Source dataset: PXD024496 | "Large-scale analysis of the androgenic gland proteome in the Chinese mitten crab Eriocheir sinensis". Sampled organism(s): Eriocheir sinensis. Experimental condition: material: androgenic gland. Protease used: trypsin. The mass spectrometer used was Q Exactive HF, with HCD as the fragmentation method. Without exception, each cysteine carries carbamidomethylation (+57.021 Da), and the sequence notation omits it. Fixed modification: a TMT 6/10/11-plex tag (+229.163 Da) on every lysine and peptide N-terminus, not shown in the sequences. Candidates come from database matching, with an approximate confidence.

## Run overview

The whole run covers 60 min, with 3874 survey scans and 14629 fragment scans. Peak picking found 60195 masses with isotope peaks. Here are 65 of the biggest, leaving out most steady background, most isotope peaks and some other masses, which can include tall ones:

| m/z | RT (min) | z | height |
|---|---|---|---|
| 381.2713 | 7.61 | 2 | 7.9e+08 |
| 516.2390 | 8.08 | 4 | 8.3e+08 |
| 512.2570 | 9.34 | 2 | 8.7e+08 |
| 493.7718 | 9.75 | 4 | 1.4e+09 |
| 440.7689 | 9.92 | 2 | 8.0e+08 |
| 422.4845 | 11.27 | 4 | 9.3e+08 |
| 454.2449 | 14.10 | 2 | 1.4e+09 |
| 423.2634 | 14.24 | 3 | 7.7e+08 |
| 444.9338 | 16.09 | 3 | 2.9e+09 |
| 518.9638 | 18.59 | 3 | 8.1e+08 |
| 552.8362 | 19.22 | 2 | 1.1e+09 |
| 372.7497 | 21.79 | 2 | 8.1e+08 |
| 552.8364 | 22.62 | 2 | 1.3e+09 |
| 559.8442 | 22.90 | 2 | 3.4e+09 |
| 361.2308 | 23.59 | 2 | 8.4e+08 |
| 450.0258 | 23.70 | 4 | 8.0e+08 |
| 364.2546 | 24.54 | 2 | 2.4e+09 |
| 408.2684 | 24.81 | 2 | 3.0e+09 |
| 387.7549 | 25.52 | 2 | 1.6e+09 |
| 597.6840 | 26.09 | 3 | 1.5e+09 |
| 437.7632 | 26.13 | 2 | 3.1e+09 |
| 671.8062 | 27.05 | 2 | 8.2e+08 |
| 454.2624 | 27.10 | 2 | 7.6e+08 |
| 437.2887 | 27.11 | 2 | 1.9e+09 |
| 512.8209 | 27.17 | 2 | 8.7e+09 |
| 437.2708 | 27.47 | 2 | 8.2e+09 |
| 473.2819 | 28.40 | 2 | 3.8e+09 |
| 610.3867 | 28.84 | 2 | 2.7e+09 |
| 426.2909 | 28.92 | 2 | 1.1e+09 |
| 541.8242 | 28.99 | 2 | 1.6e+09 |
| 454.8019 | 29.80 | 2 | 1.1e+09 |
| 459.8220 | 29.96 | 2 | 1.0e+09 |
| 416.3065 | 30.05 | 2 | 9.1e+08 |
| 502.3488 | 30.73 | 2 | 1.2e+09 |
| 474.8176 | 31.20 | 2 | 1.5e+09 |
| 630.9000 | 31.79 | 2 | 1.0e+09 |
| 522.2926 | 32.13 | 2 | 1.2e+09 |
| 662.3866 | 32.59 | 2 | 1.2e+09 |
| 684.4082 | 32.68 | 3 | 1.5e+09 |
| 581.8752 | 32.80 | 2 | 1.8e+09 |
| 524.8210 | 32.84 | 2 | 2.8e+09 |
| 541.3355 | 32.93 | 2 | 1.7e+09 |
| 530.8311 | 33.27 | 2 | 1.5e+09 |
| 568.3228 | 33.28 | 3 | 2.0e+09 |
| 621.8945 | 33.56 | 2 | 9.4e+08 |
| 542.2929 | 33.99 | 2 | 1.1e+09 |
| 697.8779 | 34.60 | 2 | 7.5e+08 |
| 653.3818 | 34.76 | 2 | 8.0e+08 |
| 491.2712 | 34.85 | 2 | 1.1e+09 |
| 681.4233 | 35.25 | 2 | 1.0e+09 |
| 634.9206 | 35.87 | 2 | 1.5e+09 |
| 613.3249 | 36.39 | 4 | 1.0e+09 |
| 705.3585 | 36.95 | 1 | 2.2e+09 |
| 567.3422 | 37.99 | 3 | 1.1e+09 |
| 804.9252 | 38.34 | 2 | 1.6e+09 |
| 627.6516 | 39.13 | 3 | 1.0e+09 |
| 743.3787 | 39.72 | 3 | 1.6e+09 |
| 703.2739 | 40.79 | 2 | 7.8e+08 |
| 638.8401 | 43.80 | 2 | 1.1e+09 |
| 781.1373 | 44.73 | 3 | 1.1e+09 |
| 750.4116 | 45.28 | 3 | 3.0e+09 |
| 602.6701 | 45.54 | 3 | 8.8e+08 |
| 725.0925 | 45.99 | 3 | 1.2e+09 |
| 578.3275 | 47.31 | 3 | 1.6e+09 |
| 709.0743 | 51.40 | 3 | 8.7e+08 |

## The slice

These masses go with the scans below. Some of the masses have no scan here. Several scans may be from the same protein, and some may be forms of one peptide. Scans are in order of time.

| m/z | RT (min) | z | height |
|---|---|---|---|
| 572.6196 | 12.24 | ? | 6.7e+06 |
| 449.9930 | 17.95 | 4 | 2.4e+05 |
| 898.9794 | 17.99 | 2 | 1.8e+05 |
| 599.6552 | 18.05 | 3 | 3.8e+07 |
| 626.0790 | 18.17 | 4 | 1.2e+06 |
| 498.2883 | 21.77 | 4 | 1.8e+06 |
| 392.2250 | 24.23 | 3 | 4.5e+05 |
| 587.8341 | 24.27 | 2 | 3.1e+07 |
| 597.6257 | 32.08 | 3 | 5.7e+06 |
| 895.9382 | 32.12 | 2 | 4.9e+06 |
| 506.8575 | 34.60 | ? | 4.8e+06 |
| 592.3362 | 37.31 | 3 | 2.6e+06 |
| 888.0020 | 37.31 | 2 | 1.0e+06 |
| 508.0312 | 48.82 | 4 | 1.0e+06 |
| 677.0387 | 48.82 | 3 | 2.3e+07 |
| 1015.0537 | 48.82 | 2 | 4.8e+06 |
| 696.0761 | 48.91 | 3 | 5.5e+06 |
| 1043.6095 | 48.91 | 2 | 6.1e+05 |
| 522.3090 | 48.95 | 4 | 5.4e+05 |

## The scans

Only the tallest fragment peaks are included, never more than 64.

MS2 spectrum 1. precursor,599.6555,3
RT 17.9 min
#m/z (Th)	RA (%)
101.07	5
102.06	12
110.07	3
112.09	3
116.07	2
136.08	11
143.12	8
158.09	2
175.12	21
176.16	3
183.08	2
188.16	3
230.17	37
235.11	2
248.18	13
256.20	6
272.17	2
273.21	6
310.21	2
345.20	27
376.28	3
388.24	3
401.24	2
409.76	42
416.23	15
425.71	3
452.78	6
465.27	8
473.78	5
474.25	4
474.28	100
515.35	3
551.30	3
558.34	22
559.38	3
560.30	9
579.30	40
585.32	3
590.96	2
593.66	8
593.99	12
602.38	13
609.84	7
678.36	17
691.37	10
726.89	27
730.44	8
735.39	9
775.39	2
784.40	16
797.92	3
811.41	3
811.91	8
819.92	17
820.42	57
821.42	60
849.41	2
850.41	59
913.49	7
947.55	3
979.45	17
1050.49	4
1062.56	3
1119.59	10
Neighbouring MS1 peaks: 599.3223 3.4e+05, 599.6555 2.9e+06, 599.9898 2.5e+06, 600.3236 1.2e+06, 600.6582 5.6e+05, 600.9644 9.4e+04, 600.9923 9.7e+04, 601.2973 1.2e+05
Annotated peaks:
| m/z | ion |
|---|---|
| 175.12 | y1 |
| 310.21 | y3^2 |
| 409.76 | y5^2 |
| 947.55 | y6 |
| 474.28 | y6^2 |
| 1062.56 | y7 |
| 1119.59 | y8 |
| 560.30 | y8^2 |
| 609.84 | y9^2 |
| 691.37 | y10^2 |
| 726.89 | y11^2 |
| 345.20 | b1 |
| 416.23 | b2 |
| 579.30 | b3 |
| 678.36 | b4 |
| 735.39 | b5 |
| 850.41 | b6 |
| 979.45 | b7 |
| 1050.49 | b8 |
| 158.09 | y1-NH3 |
| 515.35 | y2-NH3 |
| 602.38 | y3-NH3 |
| 730.44 | y4-NH3 |
| 401.24 | y5-NH3^2 |
| 465.27 | y6-H2O^2 |
| 388.24 | a2 |
| 551.30 | a3 |
| 593.66 | precursor-H2O^3 |
| 593.99 | precursor-NH3^3 |
| 235.11 | AY internal |
| 101.07 | imm Q |
| 102.06 | imm E |
| 112.09 | imm R-NH3 |
| 136.08 | imm Y |
| 230.17 | intact tag |
Leading candidate: DAYVGDEAQSKR
Probability: 99%

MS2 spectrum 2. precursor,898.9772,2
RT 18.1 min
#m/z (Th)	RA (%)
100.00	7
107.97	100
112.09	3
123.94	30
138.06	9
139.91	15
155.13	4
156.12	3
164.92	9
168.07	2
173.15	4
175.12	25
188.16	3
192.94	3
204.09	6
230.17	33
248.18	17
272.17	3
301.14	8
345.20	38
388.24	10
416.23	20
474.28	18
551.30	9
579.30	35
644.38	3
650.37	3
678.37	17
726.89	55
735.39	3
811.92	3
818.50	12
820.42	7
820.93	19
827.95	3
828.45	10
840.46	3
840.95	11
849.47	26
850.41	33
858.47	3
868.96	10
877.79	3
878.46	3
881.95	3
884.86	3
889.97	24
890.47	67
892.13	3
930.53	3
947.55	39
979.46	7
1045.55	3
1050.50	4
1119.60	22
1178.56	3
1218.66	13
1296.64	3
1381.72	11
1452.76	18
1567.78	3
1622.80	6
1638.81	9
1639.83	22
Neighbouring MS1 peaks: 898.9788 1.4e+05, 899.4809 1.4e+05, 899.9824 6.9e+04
The same neutral mass as scan 1, at another charge and at about the same time. The peaks in common include that scan's b6, b7, b8, y1, y6, y6^2, y8 and y11^2.
Annotated peaks:
| m/z | ion |
|---|---|
| 175.12 | y1 |
| 818.50 | y5 |
| 947.55 | y6 |
| 474.28 | y6^2 |
| 1119.60 | y8 |
| 1218.66 | y9 |
| 1381.72 | y10 |
| 1452.76 | y11 |
| 726.89 | y11^2 |
| 345.20 | b1 |
| 416.23 | b2 |
| 579.30 | b3 |
| 678.37 | b4 |
| 735.39 | b5 |
| 850.41 | b6 |
| 979.46 | b7 |
| 1050.50 | b8 |
| 1178.56 | b9 |
| 811.92 | b11^2 |
| 930.53 | y6-NH3 |
| 1045.55 | y7-NH3 |
| 388.24 | a2 |
| 551.30 | a3 |
| 650.37 | a4 |
| 889.97 | precursor-H2O^2 |
| 890.47 | precursor-NH3^2 |
| 112.09 | imm R-NH3 |
| 230.17 | intact tag |
Leading candidate: DAYVGDEAQSKR
Probability: 99%

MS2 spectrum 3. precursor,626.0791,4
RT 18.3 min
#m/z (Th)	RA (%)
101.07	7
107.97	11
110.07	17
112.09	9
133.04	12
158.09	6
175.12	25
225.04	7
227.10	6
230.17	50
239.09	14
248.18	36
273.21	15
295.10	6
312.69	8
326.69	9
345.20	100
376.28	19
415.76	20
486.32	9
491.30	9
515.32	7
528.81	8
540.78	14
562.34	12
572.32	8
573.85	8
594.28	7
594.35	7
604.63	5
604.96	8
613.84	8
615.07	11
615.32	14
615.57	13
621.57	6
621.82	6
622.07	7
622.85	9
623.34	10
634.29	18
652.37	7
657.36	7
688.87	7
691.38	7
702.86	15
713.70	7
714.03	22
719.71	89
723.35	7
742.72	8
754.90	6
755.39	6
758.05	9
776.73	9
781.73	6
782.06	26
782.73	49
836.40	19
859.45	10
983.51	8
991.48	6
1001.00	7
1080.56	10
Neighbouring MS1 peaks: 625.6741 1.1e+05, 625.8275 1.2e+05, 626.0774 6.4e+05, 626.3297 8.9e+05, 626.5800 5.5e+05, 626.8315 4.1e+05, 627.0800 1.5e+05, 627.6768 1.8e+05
Annotated peaks:
| m/z | ion |
|---|---|
| 175.12 | y1 |
| 634.29 | y5 |
| 723.35 | y12^2 |
| 836.40 | y14^2 |
| 719.71 | y16^3 |
| 345.20 | b1 |
| 415.76 | b3^2 |
| 528.81 | b5^2 |
| 572.32 | b6^2 |
| 622.85 | b7^2 |
| 702.86 | b8^2 |
| 623.34 | b12^3 |
| 742.72 | b15^3 |
| 158.09 | y1-NH3 |
| 983.51 | y8-NH3 |
| 1080.56 | y9-NH3 |
| 540.78 | y9-NH3^2 |
| 613.84 | b7-H2O^2 |
| 621.57 | precursor-H2O^4 |
| 621.82 | precursor-NH3^4 |
| 227.10 | PE internal |
| 486.32 | QK internal |
| 101.07 | imm Q |
| 112.09 | imm R-NH3 |
| 133.04 | imm C(cam) |
| 230.17 | intact tag |
| 622.07 | precursor-NH3^4+i |
Leading candidate: N(deam)QKPESTCPPLRPTCTR
Probability: 95%

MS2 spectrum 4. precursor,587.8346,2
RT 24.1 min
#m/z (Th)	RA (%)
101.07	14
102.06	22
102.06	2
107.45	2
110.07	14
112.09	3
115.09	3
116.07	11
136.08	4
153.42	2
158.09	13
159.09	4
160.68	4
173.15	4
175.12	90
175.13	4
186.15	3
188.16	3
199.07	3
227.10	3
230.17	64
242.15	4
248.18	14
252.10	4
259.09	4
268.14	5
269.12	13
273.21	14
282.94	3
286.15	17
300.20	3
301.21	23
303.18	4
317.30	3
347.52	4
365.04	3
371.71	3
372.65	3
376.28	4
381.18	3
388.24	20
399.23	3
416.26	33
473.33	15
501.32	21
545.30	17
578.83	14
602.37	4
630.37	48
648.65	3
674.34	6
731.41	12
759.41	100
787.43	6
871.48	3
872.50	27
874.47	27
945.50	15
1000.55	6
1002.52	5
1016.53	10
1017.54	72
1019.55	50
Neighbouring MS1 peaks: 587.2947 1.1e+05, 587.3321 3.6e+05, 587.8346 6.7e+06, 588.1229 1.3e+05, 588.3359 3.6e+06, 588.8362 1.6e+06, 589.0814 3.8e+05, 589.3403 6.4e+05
Annotated peaks:
| m/z | ion |
|---|---|
| 175.12 | y1 |
| 303.18 | y2 |
| 416.26 | y3 |
| 545.30 | y4 |
| 674.34 | y5 |
| 787.43 | y6 |
| 874.47 | y7 |
| 301.21 | b1 |
| 388.24 | b2 |
| 501.32 | b3 |
| 630.37 | b4 |
| 759.41 | b5 |
| 872.50 | b6 |
| 1000.55 | b7 |
| 158.09 | y1-NH3 |
| 286.15 | y2-NH3 |
| 399.23 | y3-NH3 |
| 273.21 | a1 |
| 473.33 | a3 |
| 602.37 | a4 |
| 731.41 | a5 |
| 578.83 | precursor-H2O^2 |
| 242.15 | IQ internal |
| 259.09 | EE internal |
| 101.07 | imm Q |
| 102.06 | imm E |
| 112.09 | imm R-NH3 |
| 230.17 | intact tag |
Leading candidate: ASIEEIQR
Probability: 99%

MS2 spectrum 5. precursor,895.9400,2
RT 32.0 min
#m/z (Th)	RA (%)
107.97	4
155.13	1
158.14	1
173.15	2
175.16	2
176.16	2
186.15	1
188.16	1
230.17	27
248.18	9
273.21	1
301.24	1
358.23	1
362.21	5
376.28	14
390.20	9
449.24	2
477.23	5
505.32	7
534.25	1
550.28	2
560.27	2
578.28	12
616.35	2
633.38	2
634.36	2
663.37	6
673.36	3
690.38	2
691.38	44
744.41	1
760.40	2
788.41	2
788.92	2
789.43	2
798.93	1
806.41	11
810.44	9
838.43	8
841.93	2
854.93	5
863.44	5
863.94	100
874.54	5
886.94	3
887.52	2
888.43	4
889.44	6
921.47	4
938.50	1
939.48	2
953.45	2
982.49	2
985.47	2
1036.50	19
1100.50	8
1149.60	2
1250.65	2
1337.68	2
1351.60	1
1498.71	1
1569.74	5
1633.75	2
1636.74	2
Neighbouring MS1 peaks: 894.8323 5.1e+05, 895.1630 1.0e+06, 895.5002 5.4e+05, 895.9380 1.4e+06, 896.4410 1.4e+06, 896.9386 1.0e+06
Annotated peaks:
| m/z | ion |
|---|---|
| 376.28 | y1 |
| 505.32 | y2 |
| 634.36 | y3 |
| 691.38 | y4 |
| 806.41 | y5 |
| 953.45 | y6 |
| 390.20 | b1 |
| 477.23 | b2 |
| 578.28 | b3 |
| 838.43 | b5 |
| 985.47 | b6 |
| 1100.50 | b7 |
| 616.35 | y3-H2O |
| 788.41 | y5-H2O |
| 889.44 | y6-CH4SO |
| 1149.60 | y8-CH4SO |
| 1250.65 | y9-CH4SO |
| 1337.68 | y10-CH4SO |
| 560.27 | b3-H2O |
| 673.36 | b4-H2O |
| 921.47 | b6-CH4SO |
| 1036.50 | b7-CH4SO |
| 1351.60 | b10-CH4SO |
| 362.21 | a1 |
| 449.24 | a2 |
| 550.28 | a3 |
| 810.44 | a5 |
| 863.94 | precursor-CH4SO^2 |
| 886.94 | precursor-H2O^2 |
| 230.17 | intact tag |
Leading candidate: CSTIFM(ox)N(deam)GEEK
Probability: 99%

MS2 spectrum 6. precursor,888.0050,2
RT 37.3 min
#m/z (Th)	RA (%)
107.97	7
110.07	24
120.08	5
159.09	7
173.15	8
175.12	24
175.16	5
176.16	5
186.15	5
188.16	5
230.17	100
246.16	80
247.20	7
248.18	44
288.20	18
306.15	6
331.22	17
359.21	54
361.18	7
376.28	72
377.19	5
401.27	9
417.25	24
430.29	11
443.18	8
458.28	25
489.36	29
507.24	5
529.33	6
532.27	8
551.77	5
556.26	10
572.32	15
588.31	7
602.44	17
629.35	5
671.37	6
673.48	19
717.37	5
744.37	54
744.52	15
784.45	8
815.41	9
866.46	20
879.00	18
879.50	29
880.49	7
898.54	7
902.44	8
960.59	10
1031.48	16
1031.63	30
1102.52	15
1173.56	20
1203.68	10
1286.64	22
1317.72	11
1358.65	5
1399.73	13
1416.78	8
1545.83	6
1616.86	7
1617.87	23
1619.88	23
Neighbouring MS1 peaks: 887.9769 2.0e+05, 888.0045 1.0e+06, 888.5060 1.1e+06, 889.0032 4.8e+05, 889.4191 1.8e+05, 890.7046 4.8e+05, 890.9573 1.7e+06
Annotated peaks:
| m/z | ion |
|---|---|
| 376.28 | y1 |
| 489.36 | y2 |
| 602.44 | y3 |
| 673.48 | y4 |
| 744.52 | y5 |
| 960.59 | y7 |
| 1031.63 | y8 |
| 1203.68 | y10 |
| 1317.72 | y11 |
| 1416.78 | y12 |
| 359.21 | b1 |
| 458.28 | b2 |
| 572.32 | b3 |
| 629.35 | b4 |
| 744.37 | b5 |
| 815.41 | b6 |
| 902.44 | b7 |
| 1031.48 | b8 |
| 1102.52 | b9 |
| 1173.56 | b10 |
| 1286.64 | b11 |
| 1399.73 | b12 |
| 331.22 | a1 |
| 430.29 | a2 |
| 879.00 | precursor-H2O^2 |
| 230.17 | intact tag |
| 879.50 | precursor-H2O^2+i |
Leading candidate: EVNGDASEAALLK
Probability: 90%

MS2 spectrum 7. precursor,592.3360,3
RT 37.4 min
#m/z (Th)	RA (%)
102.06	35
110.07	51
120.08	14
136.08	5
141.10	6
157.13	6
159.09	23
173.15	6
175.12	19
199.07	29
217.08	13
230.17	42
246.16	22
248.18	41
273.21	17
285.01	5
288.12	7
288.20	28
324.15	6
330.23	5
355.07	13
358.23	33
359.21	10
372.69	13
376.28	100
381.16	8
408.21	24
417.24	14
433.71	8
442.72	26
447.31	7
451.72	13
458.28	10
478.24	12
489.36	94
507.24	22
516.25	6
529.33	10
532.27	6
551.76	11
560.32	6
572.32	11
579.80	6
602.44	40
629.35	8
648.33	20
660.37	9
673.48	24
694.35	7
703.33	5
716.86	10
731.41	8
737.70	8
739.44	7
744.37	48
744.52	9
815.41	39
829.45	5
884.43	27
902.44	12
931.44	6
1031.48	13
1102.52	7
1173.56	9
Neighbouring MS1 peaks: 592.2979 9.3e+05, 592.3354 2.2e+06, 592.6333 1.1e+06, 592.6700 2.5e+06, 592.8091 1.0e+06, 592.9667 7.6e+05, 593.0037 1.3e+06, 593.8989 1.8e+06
The same neutral mass as scan 6, in a different charge state and at about the same time. The peaks in common include that scan's b8, b9, b10, y1, y2, y3, y4 and y5.
Annotated peaks:
| m/z | ion |
|---|---|
| 376.28 | y1 |
| 489.36 | y2 |
| 602.44 | y3 |
| 673.48 | y4 |
| 744.52 | y5 |
| 359.21 | b1 |
| 458.28 | b2 |
| 572.32 | b3 |
| 629.35 | b4 |
| 744.37 | b5 |
| 815.41 | b6 |
| 902.44 | b7 |
| 1031.48 | b8 |
| 1102.52 | b9 |
| 1173.56 | b10 |
| 884.43 | b7-H2O |
| 288.12 | ASE internal |
| 102.06 | imm E |
| 230.17 | intact tag |
Leading candidate: EVNGDASEAALLK
Probability: 99%

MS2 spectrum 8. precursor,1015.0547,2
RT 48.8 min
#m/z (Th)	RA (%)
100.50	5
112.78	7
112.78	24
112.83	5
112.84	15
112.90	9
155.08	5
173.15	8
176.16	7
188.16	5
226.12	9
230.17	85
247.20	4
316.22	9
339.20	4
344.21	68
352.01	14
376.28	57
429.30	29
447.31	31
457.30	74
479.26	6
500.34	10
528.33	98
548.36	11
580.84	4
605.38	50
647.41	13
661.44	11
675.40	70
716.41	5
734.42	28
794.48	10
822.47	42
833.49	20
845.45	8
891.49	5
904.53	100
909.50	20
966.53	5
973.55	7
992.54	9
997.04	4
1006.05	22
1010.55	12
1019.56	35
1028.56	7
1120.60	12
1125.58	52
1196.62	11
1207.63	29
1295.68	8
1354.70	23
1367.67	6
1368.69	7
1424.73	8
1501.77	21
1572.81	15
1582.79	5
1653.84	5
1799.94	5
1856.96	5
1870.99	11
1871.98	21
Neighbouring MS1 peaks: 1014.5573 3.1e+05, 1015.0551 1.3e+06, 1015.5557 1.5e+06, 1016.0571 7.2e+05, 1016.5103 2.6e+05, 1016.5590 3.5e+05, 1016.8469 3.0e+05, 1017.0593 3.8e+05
Annotated peaks:
| m/z | ion |
|---|---|
| 376.28 | y1 |
| 447.31 | y2 |
| 548.36 | y3 |
| 605.38 | y4 |
| 734.42 | y5 |
| 833.49 | y6 |
| 904.53 | y7 |
| 1019.56 | y8 |
| 1120.60 | y9 |
| 1207.63 | y10 |
| 1354.70 | y11 |
| 1501.77 | y12 |
| 1572.81 | y13 |
| 344.21 | b1 |
| 457.30 | b2 |
| 528.33 | b3 |
| 675.40 | b4 |
| 822.47 | b5 |
| 909.50 | b6 |
| 1010.55 | b7 |
| 1125.58 | b8 |
| 1196.62 | b9 |
| 1295.68 | b10 |
| 1424.73 | b11 |
| 1582.79 | b13 |
| 1653.84 | b14 |
| 716.41 | y5-H2O |
| 891.49 | b6-H2O |
| 992.54 | b7-H2O |
| 316.22 | a1 |
| 429.30 | a2 |
| 500.34 | a3 |
| 647.41 | a4 |
| 794.48 | a5 |
| 1006.05 | precursor-H2O^2 |
| 230.17 | intact tag |
Leading candidate: NLAFFSTN(deam)AVEGTAK
Probability: 99%

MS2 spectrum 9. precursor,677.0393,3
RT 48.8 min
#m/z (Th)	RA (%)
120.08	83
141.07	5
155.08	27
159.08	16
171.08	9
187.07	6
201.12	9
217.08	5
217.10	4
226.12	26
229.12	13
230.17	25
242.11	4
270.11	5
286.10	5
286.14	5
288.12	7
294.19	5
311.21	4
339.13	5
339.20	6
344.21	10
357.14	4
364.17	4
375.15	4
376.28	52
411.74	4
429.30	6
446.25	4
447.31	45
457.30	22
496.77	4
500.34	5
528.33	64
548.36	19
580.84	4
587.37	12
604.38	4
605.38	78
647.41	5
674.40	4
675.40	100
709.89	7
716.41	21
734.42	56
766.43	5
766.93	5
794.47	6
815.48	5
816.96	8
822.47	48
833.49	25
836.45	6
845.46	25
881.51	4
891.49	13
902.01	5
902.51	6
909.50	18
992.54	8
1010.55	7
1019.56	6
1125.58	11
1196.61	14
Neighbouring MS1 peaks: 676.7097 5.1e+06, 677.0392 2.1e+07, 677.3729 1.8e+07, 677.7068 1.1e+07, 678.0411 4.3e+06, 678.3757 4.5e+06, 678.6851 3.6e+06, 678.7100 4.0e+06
The same neutral mass as scan 8, at another charge and at about the same time. Recurring here: scan 8's b9, y1, y2, y3, y4, y5, y6 and y8.
Annotated peaks:
| m/z | ion |
|---|---|
| 376.28 | y1 |
| 447.31 | y2 |
| 548.36 | y3 |
| 605.38 | y4 |
| 734.42 | y5 |
| 833.49 | y6 |
| 1019.56 | y8 |
| 344.21 | b1 |
| 457.30 | b2 |
| 528.33 | b3 |
| 675.40 | b4 |
| 822.47 | b5 |
| 909.50 | b6 |
| 1010.55 | b7 |
| 1125.58 | b8 |
| 1196.61 | b9 |
| 587.37 | y4-H2O |
| 294.19 | y4-H2O^2 |
| 716.41 | y5-H2O |
| 815.48 | y6-H2O |
| 891.49 | b6-H2O |
| 992.54 | b7-H2O |
| 429.30 | a2 |
| 500.34 | a3 |
| 647.41 | a4 |
| 794.47 | a5 |
| 881.51 | a6 |
| 141.07 | GT-H2O internal |
| 159.08 | GT internal |
| 187.07 | N(deam)A internal |
| 201.12 | VE-CO internal |
| 217.08 | TN(deam) internal |
| 229.12 | VE internal |
| 270.11 | TN(deam)A-H2O internal |
| 286.14 | N(deam)AV internal |
| 288.12 | TN(deam)A internal |
| 375.15 | STN(deam)A internal |
| 120.08 | imm F |
| 230.17 | intact tag |
Leading candidate: NLAFFSTN(deam)AVEGTAK
Probability: 99%

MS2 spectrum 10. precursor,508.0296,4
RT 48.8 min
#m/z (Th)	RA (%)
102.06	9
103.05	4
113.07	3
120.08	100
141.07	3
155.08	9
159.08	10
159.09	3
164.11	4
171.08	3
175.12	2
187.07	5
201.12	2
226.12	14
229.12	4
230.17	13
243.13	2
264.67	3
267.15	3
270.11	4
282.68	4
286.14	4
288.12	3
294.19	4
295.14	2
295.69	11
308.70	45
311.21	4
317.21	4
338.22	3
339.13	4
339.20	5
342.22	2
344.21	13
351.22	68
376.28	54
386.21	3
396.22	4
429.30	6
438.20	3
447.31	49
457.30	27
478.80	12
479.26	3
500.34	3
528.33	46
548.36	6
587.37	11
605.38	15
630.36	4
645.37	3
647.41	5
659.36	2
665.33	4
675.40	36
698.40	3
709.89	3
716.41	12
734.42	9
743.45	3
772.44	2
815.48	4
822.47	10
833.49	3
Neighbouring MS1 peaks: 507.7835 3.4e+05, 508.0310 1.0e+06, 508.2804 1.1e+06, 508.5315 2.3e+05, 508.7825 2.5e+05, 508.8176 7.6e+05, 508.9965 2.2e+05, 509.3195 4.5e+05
Same neutral mass as scan 8, at another charge and at about the same time. Recurring here: that scan's b4, b5, y1, y2, y3, y4, y5 and y6.
Annotated peaks:
| m/z | ion |
|---|---|
| 376.28 | y1 |
| 447.31 | y2 |
| 548.36 | y3 |
| 605.38 | y4 |
| 734.42 | y5 |
| 833.49 | y6 |
| 344.21 | b1 |
| 457.30 | b2 |
| 528.33 | b3 |
| 675.40 | b4 |
| 822.47 | b5 |
| 587.37 | y4-H2O |
| 294.19 | y4-H2O^2 |
| 716.41 | y5-H2O |
| 815.48 | y6-H2O |
| 429.30 | a2 |
| 500.34 | a3 |
| 647.41 | a4 |
| 141.07 | GT-H2O internal |
| 159.08 | GT internal |
| 187.07 | N(deam)A internal |
| 201.12 | VE-CO internal |
| 229.12 | VE internal |
| 267.15 | FF-CO internal |
| 270.11 | TN(deam)A-H2O internal |
| 286.14 | N(deam)AV internal |
| 288.12 | TN(deam)A internal |
| 295.14 | FF internal |
| 479.26 | LAFF internal |
| 102.06 | imm E |
| 120.08 | imm F |
| 230.17 | intact tag |
Leading candidate: NLAFFSTN(deam)AVEGTAK
Probability: 85%

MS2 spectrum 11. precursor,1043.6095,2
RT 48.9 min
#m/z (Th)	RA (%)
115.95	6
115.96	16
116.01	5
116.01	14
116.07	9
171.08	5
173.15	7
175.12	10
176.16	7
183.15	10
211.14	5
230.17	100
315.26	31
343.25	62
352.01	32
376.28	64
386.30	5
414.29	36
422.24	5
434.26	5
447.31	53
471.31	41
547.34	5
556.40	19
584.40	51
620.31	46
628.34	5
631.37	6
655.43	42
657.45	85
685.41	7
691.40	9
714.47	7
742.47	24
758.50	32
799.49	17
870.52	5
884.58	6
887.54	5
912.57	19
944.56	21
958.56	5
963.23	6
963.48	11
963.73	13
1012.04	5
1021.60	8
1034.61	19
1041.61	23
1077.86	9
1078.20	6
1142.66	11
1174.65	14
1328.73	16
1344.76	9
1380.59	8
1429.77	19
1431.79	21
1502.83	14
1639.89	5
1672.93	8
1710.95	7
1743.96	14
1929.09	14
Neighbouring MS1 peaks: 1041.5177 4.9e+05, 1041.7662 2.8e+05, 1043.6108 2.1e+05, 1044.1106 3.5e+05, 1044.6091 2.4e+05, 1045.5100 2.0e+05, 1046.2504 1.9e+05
Annotated peaks:
| m/z | ion |
|---|---|
| 376.28 | y1 |
| 447.31 | y2 |
| 657.45 | y4 |
| 758.50 | y5 |
| 887.54 | y6 |
| 944.56 | y7 |
| 1174.65 | y9 |
| 1344.76 | y11 |
| 1431.79 | y12 |
| 1502.83 | y13 |
| 1672.93 | y15 |
| 1743.96 | y16 |
| 343.25 | b1 |
| 414.29 | b2 |
| 471.31 | b3 |
| 584.40 | b4 |
| 655.43 | b5 |
| 742.47 | b6 |
| 799.49 | b7 |
| 912.57 | b8 |
| 1041.61 | b9 |
| 1142.66 | b10 |
| 1328.73 | b12 |
| 1429.77 | b13 |
| 1710.95 | b16 |
| 315.26 | a1 |
| 386.30 | a2 |
| 556.40 | a4 |
| 714.47 | a6 |
| 884.58 | a8 |
| 1034.61 | precursor-H2O^2 |
| 183.15 | PI-CO internal |
| 211.14 | PI internal |
| 230.17 | intact tag |
Leading candidate: IAGLASGLETGETPIAK
Probability: 99%

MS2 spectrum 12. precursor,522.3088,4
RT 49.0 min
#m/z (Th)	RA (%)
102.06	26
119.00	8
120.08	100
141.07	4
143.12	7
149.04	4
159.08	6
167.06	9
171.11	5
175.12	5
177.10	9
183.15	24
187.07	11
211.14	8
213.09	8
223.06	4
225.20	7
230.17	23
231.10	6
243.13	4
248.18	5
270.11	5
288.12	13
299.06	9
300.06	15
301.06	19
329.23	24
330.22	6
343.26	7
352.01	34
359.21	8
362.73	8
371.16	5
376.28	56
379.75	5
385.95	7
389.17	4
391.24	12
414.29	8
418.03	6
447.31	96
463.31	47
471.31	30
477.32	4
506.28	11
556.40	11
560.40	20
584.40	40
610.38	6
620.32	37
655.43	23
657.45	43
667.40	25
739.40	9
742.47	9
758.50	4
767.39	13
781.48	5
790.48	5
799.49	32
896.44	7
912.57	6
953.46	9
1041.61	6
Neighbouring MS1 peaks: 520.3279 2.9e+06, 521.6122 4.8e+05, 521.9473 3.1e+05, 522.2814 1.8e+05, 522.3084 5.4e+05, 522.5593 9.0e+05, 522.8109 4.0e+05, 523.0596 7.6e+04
Same neutral mass as scan 11, in a different charge state and at about the same time. The peaks in common include that scan's b6, b7, b8, b9, y1, y2, y4 and y5.
Annotated peaks:
| m/z | ion |
|---|---|
| 376.28 | y1 |
| 447.31 | y2 |
| 560.40 | y3 |
| 657.45 | y4 |
| 329.23 | y4^2 |
| 758.50 | y5 |
| 379.75 | y5^2 |
| 343.26 | b1 |
| 414.29 | b2 |
| 471.31 | b3 |
| 584.40 | b4 |
| 655.43 | b5 |
| 742.47 | b6 |
| 799.49 | b7 |
| 912.57 | b8 |
| 1041.61 | b9 |
| 781.48 | b7-H2O |
| 556.40 | a4 |
| 141.07 | AS-H2O internal |
| 143.12 | GL-CO internal |
| 159.08 | AS internal |
| 171.11 | GL internal |
| 183.15 | PI-CO internal |
| 187.07 | GE internal |
| 211.14 | PI internal |
| 213.09 | ET-H2O internal |
| 231.10 | ET internal |
| 243.13 | LE internal |
| 270.11 | ETG-H2O internal |
| 288.12 | ETG internal |
| 389.17 | TGET internal |
| 102.06 | imm E |
| 230.17 | intact tag |
Leading candidate: IAGLASGLETGETPIAK
Probability: 99%

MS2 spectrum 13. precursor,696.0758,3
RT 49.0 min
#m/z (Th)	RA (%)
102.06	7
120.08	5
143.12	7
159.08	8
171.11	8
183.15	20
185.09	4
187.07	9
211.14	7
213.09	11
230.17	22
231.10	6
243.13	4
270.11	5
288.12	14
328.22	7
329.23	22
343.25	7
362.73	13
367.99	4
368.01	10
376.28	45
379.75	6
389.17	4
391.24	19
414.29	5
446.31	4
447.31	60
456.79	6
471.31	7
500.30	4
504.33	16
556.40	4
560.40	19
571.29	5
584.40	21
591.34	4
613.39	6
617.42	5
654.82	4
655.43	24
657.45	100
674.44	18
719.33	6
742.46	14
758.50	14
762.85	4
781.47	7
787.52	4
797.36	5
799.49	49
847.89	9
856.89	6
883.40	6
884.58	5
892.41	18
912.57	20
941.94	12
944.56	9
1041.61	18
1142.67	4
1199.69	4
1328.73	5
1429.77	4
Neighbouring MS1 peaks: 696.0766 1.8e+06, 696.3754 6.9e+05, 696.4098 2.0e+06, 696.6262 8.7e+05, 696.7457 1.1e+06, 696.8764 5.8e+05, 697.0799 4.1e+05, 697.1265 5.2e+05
Same neutral mass as scan 12, in a different charge state and at about the same time. Recurring here: scan 12's b9, y1, y2, y3, y4, y4^2, y5 and y5^2.
Annotated peaks:
| m/z | ion |
|---|---|
| 376.28 | y1 |
| 447.31 | y2 |
| 560.40 | y3 |
| 657.45 | y4 |
| 329.23 | y4^2 |
| 758.50 | y5 |
| 379.75 | y5^2 |
| 944.56 | y7 |
| 343.25 | b1 |
| 414.29 | b2 |
| 471.31 | b3 |
| 584.40 | b4 |
| 655.43 | b5 |
| 742.46 | b6 |
| 799.49 | b7 |
| 912.57 | b8 |
| 1041.61 | b9 |
| 1199.69 | b11 |
| 1328.73 | b12 |
| 1429.77 | b13 |
| 781.47 | b7-H2O |
| 556.40 | a4 |
| 884.58 | a8 |
| 143.12 | GL-CO internal |
| 159.08 | AS internal |
| 171.11 | GL internal |
| 183.15 | PI-CO internal |
| 187.07 | GE internal |
| 211.14 | PI internal |
| 213.09 | ET-H2O internal |
| 231.10 | ET internal |
| 243.13 | LE internal |
| 270.11 | ETG-H2O internal |
| 288.12 | ETG internal |
| 389.17 | TGET internal |
| 102.06 | imm E |
| 230.17 | intact tag |
Leading candidate: IAGLASGLETGETPIAK
Probability: 99%

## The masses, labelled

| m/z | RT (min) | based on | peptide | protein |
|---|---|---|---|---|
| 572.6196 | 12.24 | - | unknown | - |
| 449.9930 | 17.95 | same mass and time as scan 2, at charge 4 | DAYVGDEAQSKR | ActSK1 |
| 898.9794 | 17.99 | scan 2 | DAYVGDEAQSKR | ActSK1 |
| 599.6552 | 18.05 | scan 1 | DAYVGDEAQSKR | ActSK1 |
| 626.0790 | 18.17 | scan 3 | N(deam)QKPESTCPPLRPTCTR | Crustin III (C5MTC8) |
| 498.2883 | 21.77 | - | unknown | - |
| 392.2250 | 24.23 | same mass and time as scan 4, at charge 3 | ASIEEIQR | Carnitine O-acetyltransferase (A0A3S7SHI6) |
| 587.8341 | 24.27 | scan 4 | ASIEEIQR | Carnitine O-acetyltransferase (A0A3S7SHI6) |
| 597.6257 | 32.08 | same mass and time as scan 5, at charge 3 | CSTIFM(ox)N(deam)GEEK | Sodium/potassium-transporting ATPase subunit alpha (R4VGQ9) |
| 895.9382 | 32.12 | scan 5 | CSTIFM(ox)N(deam)GEEK | Sodium/potassium-transporting ATPase subunit alpha (R4VGQ9) |
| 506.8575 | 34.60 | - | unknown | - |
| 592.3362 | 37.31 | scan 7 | EVNGDASEAALLK | Sodium/potassium-transporting ATPase subunit alpha (R4VGQ9) |
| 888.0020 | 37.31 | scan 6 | EVNGDASEAALLK | Sodium/potassium-transporting ATPase subunit alpha (R4VGQ9) |
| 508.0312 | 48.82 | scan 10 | NLAFFSTN(deam)AVEGTAK | Sodium/potassium-transporting ATPase subunit alpha (R4VGQ9) |
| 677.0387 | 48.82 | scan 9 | NLAFFSTN(deam)AVEGTAK | Sodium/potassium-transporting ATPase subunit alpha (R4VGQ9) |
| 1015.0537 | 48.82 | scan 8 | NLAFFSTN(deam)AVEGTAK | Sodium/potassium-transporting ATPase subunit alpha (R4VGQ9) |
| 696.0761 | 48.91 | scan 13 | IAGLASGLETGETPIAK | Sodium/potassium-transporting ATPase subunit alpha (R4VGQ9) |
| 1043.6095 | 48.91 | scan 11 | IAGLASGLETGETPIAK | Sodium/potassium-transporting ATPase subunit alpha (R4VGQ9) |
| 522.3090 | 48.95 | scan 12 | IAGLASGLETGETPIAK | Sodium/potassium-transporting ATPase subunit alpha (R4VGQ9) |

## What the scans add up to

- Scans 5, 6, 7, 8, 9, 10, 11, 12 and 13: 4 peptides of Sodium/potassium-transporting ATPase subunit alpha (R4VGQ9, Eriocheir sinensis). These scans cover residues 255-269, 284-300, 460-472 and 532-542 of its 1037 residues.